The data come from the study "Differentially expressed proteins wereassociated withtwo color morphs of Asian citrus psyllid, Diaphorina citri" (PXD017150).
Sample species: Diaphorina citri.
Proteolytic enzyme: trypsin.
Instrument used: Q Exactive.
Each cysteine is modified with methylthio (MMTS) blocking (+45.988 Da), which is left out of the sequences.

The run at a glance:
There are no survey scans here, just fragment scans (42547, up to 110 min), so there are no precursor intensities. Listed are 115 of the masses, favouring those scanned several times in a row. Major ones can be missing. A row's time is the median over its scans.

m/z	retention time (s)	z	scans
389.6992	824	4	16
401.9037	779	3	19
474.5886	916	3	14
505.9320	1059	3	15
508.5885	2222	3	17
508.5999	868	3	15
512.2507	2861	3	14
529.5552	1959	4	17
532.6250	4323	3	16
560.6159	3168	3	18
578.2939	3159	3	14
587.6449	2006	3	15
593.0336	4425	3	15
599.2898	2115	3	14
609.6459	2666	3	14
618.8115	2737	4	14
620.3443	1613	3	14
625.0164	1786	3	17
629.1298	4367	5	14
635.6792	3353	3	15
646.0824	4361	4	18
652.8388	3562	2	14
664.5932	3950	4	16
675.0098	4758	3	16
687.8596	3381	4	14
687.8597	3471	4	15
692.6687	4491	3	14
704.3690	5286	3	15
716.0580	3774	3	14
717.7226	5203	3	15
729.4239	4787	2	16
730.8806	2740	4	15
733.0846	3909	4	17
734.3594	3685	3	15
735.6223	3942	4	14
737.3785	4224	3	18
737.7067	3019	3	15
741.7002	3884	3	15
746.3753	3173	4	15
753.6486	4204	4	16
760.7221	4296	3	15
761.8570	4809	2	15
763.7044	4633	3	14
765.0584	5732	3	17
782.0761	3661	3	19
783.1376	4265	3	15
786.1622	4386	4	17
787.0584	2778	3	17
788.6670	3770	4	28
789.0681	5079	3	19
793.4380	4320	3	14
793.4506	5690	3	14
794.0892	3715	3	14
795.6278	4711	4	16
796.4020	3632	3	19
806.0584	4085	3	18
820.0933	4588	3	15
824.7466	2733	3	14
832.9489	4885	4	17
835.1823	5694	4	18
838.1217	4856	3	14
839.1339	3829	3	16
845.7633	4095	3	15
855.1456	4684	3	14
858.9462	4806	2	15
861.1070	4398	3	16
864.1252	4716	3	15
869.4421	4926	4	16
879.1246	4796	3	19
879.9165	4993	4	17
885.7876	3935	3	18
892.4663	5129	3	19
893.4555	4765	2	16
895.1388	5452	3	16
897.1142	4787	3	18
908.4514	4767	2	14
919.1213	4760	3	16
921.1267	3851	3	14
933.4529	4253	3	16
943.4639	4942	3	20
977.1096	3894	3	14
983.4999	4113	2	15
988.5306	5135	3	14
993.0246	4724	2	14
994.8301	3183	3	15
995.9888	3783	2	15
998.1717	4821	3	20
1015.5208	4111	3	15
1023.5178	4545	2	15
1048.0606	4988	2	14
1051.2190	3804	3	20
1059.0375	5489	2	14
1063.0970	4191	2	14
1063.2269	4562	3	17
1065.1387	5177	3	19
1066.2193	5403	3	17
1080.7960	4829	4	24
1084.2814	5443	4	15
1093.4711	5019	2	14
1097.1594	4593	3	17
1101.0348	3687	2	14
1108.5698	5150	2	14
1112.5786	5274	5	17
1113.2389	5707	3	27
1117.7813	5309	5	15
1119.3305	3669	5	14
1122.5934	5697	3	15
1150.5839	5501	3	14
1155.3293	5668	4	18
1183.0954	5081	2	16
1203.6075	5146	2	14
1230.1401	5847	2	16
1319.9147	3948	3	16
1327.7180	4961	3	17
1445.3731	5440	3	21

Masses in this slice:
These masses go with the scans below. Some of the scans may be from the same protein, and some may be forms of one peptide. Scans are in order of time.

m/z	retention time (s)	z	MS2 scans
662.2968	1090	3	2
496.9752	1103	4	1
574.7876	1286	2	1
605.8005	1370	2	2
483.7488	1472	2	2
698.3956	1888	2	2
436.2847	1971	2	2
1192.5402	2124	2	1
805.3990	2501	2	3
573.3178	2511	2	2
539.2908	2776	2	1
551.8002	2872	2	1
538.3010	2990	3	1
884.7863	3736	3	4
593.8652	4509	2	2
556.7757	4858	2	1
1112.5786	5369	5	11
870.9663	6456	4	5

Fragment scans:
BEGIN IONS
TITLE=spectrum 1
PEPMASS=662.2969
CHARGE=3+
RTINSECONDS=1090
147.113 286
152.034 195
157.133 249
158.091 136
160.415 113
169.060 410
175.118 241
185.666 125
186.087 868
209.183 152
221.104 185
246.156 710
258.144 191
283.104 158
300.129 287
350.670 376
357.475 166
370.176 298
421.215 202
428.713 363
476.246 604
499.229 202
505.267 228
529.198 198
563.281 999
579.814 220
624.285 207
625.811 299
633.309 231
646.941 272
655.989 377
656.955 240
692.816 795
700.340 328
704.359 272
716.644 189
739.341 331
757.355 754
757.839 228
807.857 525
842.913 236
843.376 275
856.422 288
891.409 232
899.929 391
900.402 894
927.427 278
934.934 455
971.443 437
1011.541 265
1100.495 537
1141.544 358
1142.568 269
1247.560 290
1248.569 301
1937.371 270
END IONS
What it could be:
- GQNATEHFEDVGHSTEAR	0.99
Annotation: {"175.12": "y1", "246.16": "y2", "476.25": "y4", "563.28": "y5", "700.34": "y6", "350.67": "y6++", "757.36": "y7", "856.42": "y8", "428.71": "y8++", "971.44": "y9", "1100.50": "y10", "1247.56": "y11", "624.29": "y11++", "692.82": "y12++", "807.86": "y14++", "843.38": "y15++", "900.40": "y16++", "186.09": "b2", "300.13": "b3", "739.34": "y7-H2O", "370.18": "y7-H2O++", "169.06": "b2-NH3", "283.10": "b3-NH3", "158.09": "a2", "1248.57": "y11 M+1"}

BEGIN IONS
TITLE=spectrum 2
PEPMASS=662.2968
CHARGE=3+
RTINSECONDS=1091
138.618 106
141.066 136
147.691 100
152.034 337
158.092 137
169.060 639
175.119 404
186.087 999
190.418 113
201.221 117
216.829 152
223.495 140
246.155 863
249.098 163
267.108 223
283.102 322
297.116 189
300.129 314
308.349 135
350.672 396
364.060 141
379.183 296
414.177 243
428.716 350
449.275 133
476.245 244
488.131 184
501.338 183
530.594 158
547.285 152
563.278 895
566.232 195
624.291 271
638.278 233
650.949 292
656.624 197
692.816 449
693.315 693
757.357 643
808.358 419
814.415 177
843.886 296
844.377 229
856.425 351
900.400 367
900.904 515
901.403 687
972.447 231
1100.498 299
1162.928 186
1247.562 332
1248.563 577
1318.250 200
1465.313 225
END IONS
Same precursor as scan 1 and at about the same time. Shared peaks include that scan's y7, y8, y8++, y10, y11, y11++, y12++ and y16++.
What it could be:
- GQNATEHFEDVGHSTEAR	0.99
Annotation: {"175.12": "y1", "246.16": "y2", "476.25": "y4", "563.28": "y5", "350.67": "y6++", "757.36": "y7", "379.18": "y7++", "856.43": "y8", "428.72": "y8++", "1100.50": "y10", "1247.56": "y11", "624.29": "y11++", "692.82": "y12++", "900.40": "y16++", "186.09": "b2", "300.13": "b3", "169.06": "b2-NH3", "283.10": "b3-NH3", "158.09": "a2", "656.62": "parent-NH3+++", "249.10": "int. EH-H2O", "267.11": "int. EH", "414.18": "int. EHF", "693.32": "y12++ M+1", "900.90": "y16++ M+1", "901.40": "y16++ M+2"}

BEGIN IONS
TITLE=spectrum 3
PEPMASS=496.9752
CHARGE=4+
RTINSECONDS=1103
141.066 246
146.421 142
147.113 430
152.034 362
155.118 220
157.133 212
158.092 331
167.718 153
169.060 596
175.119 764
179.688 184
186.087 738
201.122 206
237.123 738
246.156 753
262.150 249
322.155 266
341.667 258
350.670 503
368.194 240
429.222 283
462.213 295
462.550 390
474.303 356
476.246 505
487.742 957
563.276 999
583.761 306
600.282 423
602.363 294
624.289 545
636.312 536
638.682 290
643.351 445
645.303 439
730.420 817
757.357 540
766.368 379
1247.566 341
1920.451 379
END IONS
The same neutral mass as scan 1, at another charge and at about the same time. Shared peaks include that scan's y1, y2, y4, y5, y6++, y7, y11 and y11++.
What it could be:
- GQNATEHFEDVGHSTEAR	0.99
Annotation: {"175.12": "y1", "246.16": "y2", "476.25": "y4", "563.28": "y5", "350.67": "y6++", "757.36": "y7", "1247.57": "y11", "624.29": "y11++", "462.21": "y12+++", "186.09": "b2", "341.67": "y6-H2O++", "169.06": "b2-NH3", "158.09": "a2", "462.55": "y12+++ M+1"}

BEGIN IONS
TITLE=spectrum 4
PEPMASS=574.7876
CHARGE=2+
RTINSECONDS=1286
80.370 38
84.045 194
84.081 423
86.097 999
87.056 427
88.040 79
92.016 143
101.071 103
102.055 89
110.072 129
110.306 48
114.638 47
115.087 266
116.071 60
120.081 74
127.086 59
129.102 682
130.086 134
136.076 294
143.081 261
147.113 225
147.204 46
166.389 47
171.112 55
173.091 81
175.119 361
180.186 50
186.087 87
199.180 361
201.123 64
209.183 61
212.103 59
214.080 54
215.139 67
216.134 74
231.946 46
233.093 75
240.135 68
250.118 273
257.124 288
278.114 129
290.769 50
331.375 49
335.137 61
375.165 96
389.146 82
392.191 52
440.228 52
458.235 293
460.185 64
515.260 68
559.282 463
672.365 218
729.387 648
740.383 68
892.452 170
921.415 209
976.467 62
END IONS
What it could be:
- AANYGITPADR	0.99
Annotation: {"175.12": "y1", "458.24": "y4", "559.28": "y5", "672.37": "y6", "729.39": "y7", "892.45": "y8", "143.08": "b2", "257.12": "b3", "440.23": "y4-H2O", "460.19": "b5-NH3", "115.09": "a2", "171.11": "int. GI", "186.09": "int. AN", "215.14": "int. IT", "250.12": "int. NY-CO", "278.11": "int. NY", "335.14": "int. NYG", "86.10": "immonium L/I", "87.06": "immonium N", "88.04": "immonium D", "136.08": "immonium Y"}

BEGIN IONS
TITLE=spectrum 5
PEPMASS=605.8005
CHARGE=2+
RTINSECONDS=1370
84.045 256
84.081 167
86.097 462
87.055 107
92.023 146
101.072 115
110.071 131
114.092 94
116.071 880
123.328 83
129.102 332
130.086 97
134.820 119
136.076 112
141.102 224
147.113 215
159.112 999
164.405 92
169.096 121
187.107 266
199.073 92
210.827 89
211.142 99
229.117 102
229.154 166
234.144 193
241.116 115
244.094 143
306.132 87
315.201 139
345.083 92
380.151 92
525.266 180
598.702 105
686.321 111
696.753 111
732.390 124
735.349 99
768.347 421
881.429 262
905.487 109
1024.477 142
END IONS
What it could be: not identified

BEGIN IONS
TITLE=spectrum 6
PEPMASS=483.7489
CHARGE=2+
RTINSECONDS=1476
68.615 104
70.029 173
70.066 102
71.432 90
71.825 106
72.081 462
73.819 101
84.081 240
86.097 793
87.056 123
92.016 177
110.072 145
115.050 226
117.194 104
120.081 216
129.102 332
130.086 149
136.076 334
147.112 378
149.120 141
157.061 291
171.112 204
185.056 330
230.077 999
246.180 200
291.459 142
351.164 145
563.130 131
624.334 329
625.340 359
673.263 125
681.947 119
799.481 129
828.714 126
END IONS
What it could be: no reliable match

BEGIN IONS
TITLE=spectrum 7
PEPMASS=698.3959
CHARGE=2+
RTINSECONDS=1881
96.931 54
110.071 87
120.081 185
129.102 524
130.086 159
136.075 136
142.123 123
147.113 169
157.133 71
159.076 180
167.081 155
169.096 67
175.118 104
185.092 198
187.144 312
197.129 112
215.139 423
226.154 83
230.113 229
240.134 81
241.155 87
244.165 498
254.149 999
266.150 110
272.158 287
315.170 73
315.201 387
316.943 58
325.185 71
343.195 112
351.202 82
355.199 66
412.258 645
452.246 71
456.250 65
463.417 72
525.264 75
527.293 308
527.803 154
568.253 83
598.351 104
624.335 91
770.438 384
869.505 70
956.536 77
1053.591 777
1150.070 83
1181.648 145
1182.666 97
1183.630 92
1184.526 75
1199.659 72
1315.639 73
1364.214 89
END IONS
What it could be:
- ITGAPSVATSVPAPK	0.99
Annotation: {"147.11": "y1", "244.17": "y2", "315.20": "y3", "412.26": "y4", "598.35": "y6", "770.44": "y8", "869.51": "y9", "956.54": "y10", "1053.59": "y11", "1181.65": "y13", "215.14": "b2", "272.16": "b3", "343.20": "b4", "129.10": "y1-H2O", "130.09": "y1-NH3", "226.15": "y2-H2O", "197.13": "b2-H2O", "254.15": "b3-H2O", "325.19": "b4-H2O", "187.14": "a2", "159.08": "int. TG", "167.08": "int. PS-H2O", "169.10": "int. AP", "185.09": "int. PS", "230.11": "int. TGA", "266.15": "int. PAP", "355.20": "int. APSV"}

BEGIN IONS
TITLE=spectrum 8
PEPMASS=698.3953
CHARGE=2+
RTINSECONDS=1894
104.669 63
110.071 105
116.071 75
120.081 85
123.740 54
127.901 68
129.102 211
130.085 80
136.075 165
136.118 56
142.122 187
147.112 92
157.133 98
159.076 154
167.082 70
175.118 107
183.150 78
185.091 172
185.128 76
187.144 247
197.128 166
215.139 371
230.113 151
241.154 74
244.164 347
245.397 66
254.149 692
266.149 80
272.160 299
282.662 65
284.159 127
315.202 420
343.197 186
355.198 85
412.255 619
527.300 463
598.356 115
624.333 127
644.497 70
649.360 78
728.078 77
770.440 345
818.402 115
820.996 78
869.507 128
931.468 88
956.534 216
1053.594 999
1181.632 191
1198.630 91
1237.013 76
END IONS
Same precursor as scan 7 and at about the same time. The peaks in common include that scan's y2, y3, y4, y6, y8, y9, y10 and y11.
What it could be:
- ITGAPSVATSVPAPK	0.99
Annotation: {"147.11": "y1", "244.16": "y2", "315.20": "y3", "412.26": "y4", "598.36": "y6", "770.44": "y8", "869.51": "y9", "956.53": "y10", "1053.59": "y11", "527.30": "y11++", "215.14": "b2", "272.16": "b3", "343.20": "b4", "129.10": "y1-H2O", "130.09": "y1-NH3", "197.13": "b2-H2O", "254.15": "b3-H2O", "187.14": "a2", "159.08": "int. TG", "167.08": "int. PS-H2O", "185.09": "int. PS", "230.11": "int. TGA", "266.15": "int. PAP", "284.16": "int. PSV", "355.20": "int. APSV"}

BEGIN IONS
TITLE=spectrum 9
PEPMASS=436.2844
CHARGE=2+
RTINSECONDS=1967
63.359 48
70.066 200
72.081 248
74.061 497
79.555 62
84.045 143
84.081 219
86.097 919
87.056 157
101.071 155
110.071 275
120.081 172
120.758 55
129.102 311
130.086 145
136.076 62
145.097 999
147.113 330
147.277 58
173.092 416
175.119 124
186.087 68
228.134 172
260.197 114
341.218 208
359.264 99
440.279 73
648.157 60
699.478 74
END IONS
What it could be:
- TANLIVIK	0.70
- another sequence or form	0.30
Annotation: {"147.11": "y1", "260.20": "y2", "359.26": "y3", "699.48": "y6", "173.09": "b2", "129.10": "y1-H2O", "130.09": "y1-NH3", "74.06": "a1", "145.10": "a2", "186.09": "int. AN", "228.13": "int. NL", "341.22": "int. NLI", "72.08": "immonium V", "84.08": "immonium K-NH3", "86.10": "immonium L/I", "87.06": "immonium N"}

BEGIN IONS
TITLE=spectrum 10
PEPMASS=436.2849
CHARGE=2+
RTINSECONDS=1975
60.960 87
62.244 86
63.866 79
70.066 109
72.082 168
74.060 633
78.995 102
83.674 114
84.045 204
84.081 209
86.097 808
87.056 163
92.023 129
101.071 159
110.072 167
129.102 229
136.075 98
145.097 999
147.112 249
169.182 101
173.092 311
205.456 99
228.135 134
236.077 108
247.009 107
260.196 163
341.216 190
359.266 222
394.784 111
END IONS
What it could be:
- TANLIVIK	0.45
- another sequence or form	0.55
Annotation: {"147.11": "y1", "260.20": "y2", "359.27": "y3", "173.09": "b2", "129.10": "y1-H2O", "74.06": "a1", "145.10": "a2", "228.14": "int. NL", "341.22": "int. NLI", "72.08": "immonium V", "84.08": "immonium K-NH3", "86.10": "immonium L/I", "87.06": "immonium N"}

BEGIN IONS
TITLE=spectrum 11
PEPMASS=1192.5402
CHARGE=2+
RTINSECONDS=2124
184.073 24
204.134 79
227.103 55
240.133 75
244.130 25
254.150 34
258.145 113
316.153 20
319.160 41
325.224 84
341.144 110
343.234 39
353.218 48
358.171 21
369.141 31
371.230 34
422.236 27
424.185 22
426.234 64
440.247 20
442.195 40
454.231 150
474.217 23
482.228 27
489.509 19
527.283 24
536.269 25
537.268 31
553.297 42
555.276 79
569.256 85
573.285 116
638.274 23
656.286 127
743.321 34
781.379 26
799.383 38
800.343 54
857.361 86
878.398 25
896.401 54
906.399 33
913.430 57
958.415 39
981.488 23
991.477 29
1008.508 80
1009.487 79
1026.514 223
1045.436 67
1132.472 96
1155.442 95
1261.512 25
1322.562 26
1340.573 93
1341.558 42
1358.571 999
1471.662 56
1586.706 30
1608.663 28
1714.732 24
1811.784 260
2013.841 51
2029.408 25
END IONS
What it could be:
- VGTISDPENIPESSTGGSSSYDGK	0.99
Annotation: {"204.13": "y2", "319.16": "y3", "482.23": "y4", "569.26": "y5", "656.29": "y6", "743.32": "y7", "800.34": "y8", "857.36": "y9", "958.42": "y10", "1045.44": "y11", "1132.47": "y12", "1261.51": "y13", "1358.57": "y14", "1471.66": "y15", "1714.73": "y17", "1811.78": "y18", "906.40": "y18++", "2013.84": "y20", "258.15": "b3", "371.23": "b4", "573.29": "b6", "799.38": "b8", "913.43": "b9", "1026.51": "b10", "638.27": "y6-H2O", "1340.57": "y14-H2O", "1341.56": "y14-NH3", "240.13": "b3-H2O", "353.22": "b4-H2O", "440.25": "b5-H2O", "555.28": "b6-H2O", "781.38": "b8-H2O", "896.40": "b9-NH3", "1008.51": "b10-H2O", "1009.49": "b10-NH3", "343.23": "a4", "227.10": "int. PE", "341.14": "int. PEN", "454.23": "int. PENI"}

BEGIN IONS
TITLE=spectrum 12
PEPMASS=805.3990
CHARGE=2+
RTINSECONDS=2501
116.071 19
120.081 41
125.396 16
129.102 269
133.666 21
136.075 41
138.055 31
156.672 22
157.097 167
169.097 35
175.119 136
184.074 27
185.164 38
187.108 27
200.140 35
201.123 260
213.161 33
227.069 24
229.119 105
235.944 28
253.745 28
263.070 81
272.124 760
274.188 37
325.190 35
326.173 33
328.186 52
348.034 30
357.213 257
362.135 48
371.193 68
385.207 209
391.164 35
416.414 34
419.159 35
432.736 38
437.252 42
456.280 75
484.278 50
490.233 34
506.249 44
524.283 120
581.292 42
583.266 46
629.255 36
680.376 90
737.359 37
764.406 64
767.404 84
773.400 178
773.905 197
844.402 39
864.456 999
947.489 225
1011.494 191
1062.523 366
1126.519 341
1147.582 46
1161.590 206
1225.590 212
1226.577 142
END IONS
What it could be: unassigned

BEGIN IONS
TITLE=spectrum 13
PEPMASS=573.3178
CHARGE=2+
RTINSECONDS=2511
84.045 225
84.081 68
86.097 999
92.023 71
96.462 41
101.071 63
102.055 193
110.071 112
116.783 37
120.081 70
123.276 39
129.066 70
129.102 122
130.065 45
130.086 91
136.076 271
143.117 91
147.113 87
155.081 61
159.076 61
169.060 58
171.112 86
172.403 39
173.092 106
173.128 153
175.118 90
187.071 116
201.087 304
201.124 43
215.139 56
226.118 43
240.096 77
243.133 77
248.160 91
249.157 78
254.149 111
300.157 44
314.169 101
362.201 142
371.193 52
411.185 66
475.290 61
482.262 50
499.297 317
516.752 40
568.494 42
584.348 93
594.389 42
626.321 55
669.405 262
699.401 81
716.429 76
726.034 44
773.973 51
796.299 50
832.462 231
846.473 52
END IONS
What it could be:
- EGIEQLINTK with an M+1 precursor	0.85
- another sequence or form	0.15
Annotation: {"147.11": "y1", "248.16": "y2", "362.20": "y3", "475.29": "y4", "716.43": "y6", "187.07": "b2", "300.16": "b3", "129.10": "y1-H2O", "130.09": "y1-NH3", "699.40": "y6-NH3", "169.06": "b2-H2O", "411.19": "b4-H2O", "102.06": "a1", "159.08": "a2", "371.19": "int. IEQ", "84.05": "immonium E-H2O", "84.08": "immonium K-NH3", "86.10": "immonium L/I", "101.07": "immonium Q"}
Likely interfering peptide: AELYGIPQVR (2+, m/z 573.32): y1 175.12, b2 201.09, b3 314.17, y4 499.30, y6 669.41, y7 832.46

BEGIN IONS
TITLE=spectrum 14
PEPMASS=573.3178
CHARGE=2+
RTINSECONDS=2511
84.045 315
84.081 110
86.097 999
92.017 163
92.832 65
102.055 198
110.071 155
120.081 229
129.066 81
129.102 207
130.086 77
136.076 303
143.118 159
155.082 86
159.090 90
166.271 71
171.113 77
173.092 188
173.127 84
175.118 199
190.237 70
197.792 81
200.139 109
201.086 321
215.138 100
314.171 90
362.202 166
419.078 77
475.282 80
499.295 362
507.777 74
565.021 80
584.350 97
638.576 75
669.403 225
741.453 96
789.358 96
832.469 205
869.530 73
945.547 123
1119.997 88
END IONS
What it could be:
- AELYGIPQVR	0.99
Annotation: {"175.12": "y1", "499.30": "y4", "669.40": "y6", "832.47": "y7", "945.55": "y8", "201.09": "b2", "314.17": "b3", "173.09": "a2", "143.12": "int. GI-CO", "171.11": "int. GI", "84.05": "immonium E-H2O", "86.10": "immonium L/I", "102.06": "immonium E", "136.08": "immonium Y"}

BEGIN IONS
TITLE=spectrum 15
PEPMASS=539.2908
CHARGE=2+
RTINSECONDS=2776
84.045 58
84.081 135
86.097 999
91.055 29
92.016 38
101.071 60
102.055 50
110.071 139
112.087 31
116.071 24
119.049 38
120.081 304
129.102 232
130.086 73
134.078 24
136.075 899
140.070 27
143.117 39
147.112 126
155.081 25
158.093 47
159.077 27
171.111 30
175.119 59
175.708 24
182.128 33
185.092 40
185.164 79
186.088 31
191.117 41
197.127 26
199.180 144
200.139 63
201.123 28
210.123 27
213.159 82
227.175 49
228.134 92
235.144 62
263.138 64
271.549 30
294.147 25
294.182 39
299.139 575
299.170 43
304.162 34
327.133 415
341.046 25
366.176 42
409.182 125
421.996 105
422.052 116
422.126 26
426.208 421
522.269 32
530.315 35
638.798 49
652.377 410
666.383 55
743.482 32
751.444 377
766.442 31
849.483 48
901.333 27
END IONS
What it could be: no confident match

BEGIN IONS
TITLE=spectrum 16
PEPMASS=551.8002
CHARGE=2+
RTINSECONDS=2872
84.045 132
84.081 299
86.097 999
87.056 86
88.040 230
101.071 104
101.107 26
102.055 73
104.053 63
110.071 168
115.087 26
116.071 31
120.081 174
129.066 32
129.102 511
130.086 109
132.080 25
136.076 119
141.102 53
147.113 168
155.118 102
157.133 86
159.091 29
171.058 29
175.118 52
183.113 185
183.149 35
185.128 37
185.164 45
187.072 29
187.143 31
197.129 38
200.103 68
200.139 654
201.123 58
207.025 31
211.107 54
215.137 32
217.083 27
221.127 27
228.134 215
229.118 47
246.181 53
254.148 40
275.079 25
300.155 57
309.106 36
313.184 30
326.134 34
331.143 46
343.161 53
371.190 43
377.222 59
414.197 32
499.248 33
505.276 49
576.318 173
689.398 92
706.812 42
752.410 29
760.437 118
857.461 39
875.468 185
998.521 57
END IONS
What it could be:
- NLDAIAQMVK	0.99
Annotation: {"147.11": "y1", "246.18": "y2", "377.22": "y3", "505.28": "y4", "576.32": "y5", "689.40": "y6", "760.44": "y7", "875.47": "y8", "228.13": "b2", "343.16": "b3", "414.20": "b4", "129.10": "y1-H2O", "130.09": "y1-NH3", "857.46": "y8-H2O", "211.11": "b2-NH3", "326.13": "b3-NH3", "87.06": "a1", "200.14": "a2", "157.13": "int. AI-CO", "185.13": "int. AI", "187.07": "int. DA", "200.10": "int. AQ", "201.12": "int. LD-CO", "229.12": "int. LD", "300.16": "int. LDA", "313.18": "int. IAQ", "331.14": "int. AQM", "371.19": "int. DAIA", "84.05": "immonium Q-NH3", "84.08": "immonium K-NH3", "86.10": "immonium L/I", "88.04": "immonium D", "101.07": "immonium Q", "101.11": "immonium K", "104.05": "immonium M"}

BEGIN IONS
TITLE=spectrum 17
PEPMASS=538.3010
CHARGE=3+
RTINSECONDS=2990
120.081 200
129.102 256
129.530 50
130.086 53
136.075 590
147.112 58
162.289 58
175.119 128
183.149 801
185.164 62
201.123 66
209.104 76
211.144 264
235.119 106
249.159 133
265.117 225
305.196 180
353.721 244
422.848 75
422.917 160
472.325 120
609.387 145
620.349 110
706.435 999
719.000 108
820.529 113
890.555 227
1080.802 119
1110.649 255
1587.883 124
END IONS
What it could be: no reliable match

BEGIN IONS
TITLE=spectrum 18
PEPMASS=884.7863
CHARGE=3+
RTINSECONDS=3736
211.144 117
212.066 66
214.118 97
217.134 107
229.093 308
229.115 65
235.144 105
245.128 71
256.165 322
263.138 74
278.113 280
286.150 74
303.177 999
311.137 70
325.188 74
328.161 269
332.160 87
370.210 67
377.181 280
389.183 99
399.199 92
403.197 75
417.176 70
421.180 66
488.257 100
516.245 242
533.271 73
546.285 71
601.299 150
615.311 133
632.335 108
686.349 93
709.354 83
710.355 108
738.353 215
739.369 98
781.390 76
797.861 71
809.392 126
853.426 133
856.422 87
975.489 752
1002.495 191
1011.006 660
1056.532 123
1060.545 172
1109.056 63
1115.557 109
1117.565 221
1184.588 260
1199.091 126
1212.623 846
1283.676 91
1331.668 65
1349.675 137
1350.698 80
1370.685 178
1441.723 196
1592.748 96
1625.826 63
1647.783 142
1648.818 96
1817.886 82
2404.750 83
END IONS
What it could be:
- GVVYNVAPFLNEHPGGEEVLLDQR	0.90
Annotation: {"303.18": "y2", "1115.56": "y10", "1212.62": "y11", "1349.68": "y12", "1592.75": "y14", "853.43": "y15++", "975.49": "y17++", "1011.01": "y18++", "1060.55": "y19++", "1117.57": "y20++", "1199.09": "y21++", "256.17": "b3", "533.27": "b5", "632.34": "b6", "286.15": "y2-NH3", "1331.67": "y12-H2O", "1002.50": "y18-NH3++", "516.25": "b5-NH3", "615.31": "b6-NH3", "686.35": "b7-NH3", "1109.06": "b21-H2O++", "214.12": "int. NV", "217.13": "int. PF-CO", "235.14": "int. VY-CO", "245.13": "int. PF", "263.14": "int. VY", "278.11": "int. YN", "377.18": "int. VYN", "421.18": "int. EHPG", "601.30": "int. PFLNE", "738.35": "int. PFLNEH"}

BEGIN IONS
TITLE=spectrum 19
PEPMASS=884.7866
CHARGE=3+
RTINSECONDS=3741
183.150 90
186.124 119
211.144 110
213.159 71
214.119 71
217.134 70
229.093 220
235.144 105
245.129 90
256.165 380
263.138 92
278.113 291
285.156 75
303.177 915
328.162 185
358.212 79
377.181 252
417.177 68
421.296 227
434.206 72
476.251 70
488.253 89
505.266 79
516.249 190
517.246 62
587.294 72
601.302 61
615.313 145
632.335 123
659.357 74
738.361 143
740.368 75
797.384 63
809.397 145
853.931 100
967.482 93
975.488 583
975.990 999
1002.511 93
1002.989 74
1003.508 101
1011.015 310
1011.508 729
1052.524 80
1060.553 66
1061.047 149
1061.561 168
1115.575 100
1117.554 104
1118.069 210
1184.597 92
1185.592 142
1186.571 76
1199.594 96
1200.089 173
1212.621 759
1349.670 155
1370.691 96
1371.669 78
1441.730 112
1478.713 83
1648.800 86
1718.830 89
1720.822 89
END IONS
The same precursor as scan 18 and at about the same time. Shared peaks include scan 18's y2, y10, y11, y12, y17++, y18++, y19++ and y20++.
What it could be:
- GVVYNVAPFLNEHPGGEEVLLDQR	0.90
Annotation: {"303.18": "y2", "1115.58": "y10", "1212.62": "y11", "1349.67": "y12", "1478.71": "y13", "975.49": "y17++", "1011.02": "y18++", "1060.55": "y19++", "1117.55": "y20++", "256.17": "b3", "632.34": "b6", "1118.07": "b21++", "1002.51": "y18-NH3++", "516.25": "b5-NH3", "615.31": "b6-NH3", "1052.52": "b20-H2O++", "285.16": "int. NVA", "358.21": "int. PFL", "377.18": "int. VYN", "476.25": "int. VVYN", "738.36": "int. PFLNEH", "975.99": "y17++ M+1", "1061.05": "y19++ M+1"}

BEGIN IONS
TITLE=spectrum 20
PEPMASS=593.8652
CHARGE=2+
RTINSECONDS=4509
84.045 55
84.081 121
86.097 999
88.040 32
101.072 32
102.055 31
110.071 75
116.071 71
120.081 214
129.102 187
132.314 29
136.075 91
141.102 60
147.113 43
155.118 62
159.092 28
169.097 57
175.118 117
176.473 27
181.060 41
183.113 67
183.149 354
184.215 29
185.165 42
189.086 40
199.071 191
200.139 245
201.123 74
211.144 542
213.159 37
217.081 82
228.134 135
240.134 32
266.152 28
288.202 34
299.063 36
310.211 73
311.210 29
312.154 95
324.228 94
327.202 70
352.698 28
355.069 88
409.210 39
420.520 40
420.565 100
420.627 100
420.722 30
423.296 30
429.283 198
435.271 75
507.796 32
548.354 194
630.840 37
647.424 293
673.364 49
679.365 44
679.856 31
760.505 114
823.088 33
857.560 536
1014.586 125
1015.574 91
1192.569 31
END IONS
What it could be: no peptide assigned

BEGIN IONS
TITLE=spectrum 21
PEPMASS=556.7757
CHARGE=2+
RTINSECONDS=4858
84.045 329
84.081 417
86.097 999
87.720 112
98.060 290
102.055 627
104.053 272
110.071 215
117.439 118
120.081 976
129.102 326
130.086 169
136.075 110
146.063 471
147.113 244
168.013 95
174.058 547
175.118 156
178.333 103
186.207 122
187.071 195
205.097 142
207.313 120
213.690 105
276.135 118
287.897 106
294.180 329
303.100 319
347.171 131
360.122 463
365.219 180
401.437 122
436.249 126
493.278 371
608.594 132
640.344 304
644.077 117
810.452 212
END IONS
What it could be:
- [Acetyl]-MEGLFGAAFK	0.99
Annotation: {"147.11": "y1", "294.18": "y2", "365.22": "y3", "436.25": "y4", "493.28": "y5", "640.34": "y6", "810.45": "y8", "174.06": "b1", "303.10": "b2", "360.12": "b3", "129.10": "y1-H2O", "130.09": "y1-NH3", "146.06": "a1", "187.07": "int. EG", "205.10": "int. FG", "276.14": "int. FGA", "347.17": "int. FGAA", "84.05": "immonium E-H2O", "84.08": "immonium K-NH3", "86.10": "immonium L/I", "102.06": "immonium E", "104.05": "immonium M", "120.08": "immonium F"}

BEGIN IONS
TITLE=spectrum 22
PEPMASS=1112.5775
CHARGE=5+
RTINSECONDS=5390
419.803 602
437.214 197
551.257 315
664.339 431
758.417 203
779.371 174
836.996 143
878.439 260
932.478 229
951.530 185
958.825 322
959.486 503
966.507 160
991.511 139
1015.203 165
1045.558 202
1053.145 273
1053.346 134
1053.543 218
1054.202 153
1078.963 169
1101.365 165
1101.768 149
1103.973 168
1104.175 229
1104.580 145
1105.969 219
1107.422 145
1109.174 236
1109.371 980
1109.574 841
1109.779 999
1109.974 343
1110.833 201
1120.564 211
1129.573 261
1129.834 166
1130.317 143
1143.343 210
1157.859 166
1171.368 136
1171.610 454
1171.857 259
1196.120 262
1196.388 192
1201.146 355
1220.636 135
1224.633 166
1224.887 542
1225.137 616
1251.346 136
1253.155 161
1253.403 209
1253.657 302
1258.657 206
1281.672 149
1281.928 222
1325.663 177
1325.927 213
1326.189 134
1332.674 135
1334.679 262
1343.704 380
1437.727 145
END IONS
What it could be: no confident match

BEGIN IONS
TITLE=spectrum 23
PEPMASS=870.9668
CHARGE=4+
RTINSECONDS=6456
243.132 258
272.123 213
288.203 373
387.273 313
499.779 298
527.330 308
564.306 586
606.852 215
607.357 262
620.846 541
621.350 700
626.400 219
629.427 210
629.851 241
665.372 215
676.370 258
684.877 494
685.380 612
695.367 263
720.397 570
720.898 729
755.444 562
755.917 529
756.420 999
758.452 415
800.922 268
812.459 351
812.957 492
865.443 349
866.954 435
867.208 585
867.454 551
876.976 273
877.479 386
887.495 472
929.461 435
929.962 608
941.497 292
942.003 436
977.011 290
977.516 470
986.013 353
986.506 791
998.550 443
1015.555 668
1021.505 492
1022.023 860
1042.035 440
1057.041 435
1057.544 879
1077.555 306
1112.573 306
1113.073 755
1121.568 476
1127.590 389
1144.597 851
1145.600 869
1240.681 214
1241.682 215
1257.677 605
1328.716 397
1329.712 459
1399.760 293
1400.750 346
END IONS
What it could be: not identified

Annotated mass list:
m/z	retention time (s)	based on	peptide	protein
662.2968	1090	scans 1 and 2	GQNATEHFEDVGHSTEAR	Cytochrome b5 (A0A3Q0IM82)
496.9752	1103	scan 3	GQNATEHFEDVGHSTEAR	Cytochrome b5 (A0A3Q0IM82)
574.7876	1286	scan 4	AANYGITPADR	E1 ubiquitin-activating enzyme (A0A1S3DVB5)
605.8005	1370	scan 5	unassigned	-
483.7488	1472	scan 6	unassigned	-
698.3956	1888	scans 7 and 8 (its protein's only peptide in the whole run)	ITGAPSVATSVPAPK	Uncharacterized protein LOC113467040 (A0A3Q0IR70) (rests on one peptide)
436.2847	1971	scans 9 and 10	TANLIVIK (uncertain)	Cytochrome b5 (A0A3Q0IM82), if the peptide is right
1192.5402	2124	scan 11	VGTISDPENIPESSTGGSSSYDGK	Cytochrome b5 (A0A3Q0IM82)
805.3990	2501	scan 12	unassigned	-
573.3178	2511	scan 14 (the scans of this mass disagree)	AELYGIPQVR	E1 ubiquitin-activating enzyme (A0A1S3DVB5)
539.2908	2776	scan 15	unassigned	-
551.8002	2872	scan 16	NLDAIAQMVK	E1 ubiquitin-activating enzyme (A0A1S3DVB5)
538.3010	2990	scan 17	unassigned	-
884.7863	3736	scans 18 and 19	GVVYNVAPFLNEHPGGEEVLLDQR	Cytochrome b5 (A0A3Q0IM82)
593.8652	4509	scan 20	unassigned	-
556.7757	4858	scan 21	[Acetyl]-MEGLFGAAFK	Proteasome subunit beta (A0A1S4EGJ4)
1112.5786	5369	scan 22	unassigned	-
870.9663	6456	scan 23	unassigned	-

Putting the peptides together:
- Scans 1, 2, 3, 11, 18 and 19: 3 peptides of Cytochrome b5 (LOC103524575, A0A3Q0IM82). These scans cover residues 25-66 and 74-97 of its 131 residues. Scans 9 and 10 may belong here too.
- Scans 4, 14 and 16: 3 peptides of E1 ubiquitin-activating enzyme (LOC103524993, A0A1S3DVB5). These scans cover residues 783-802 and 880-890 of its 980 residues.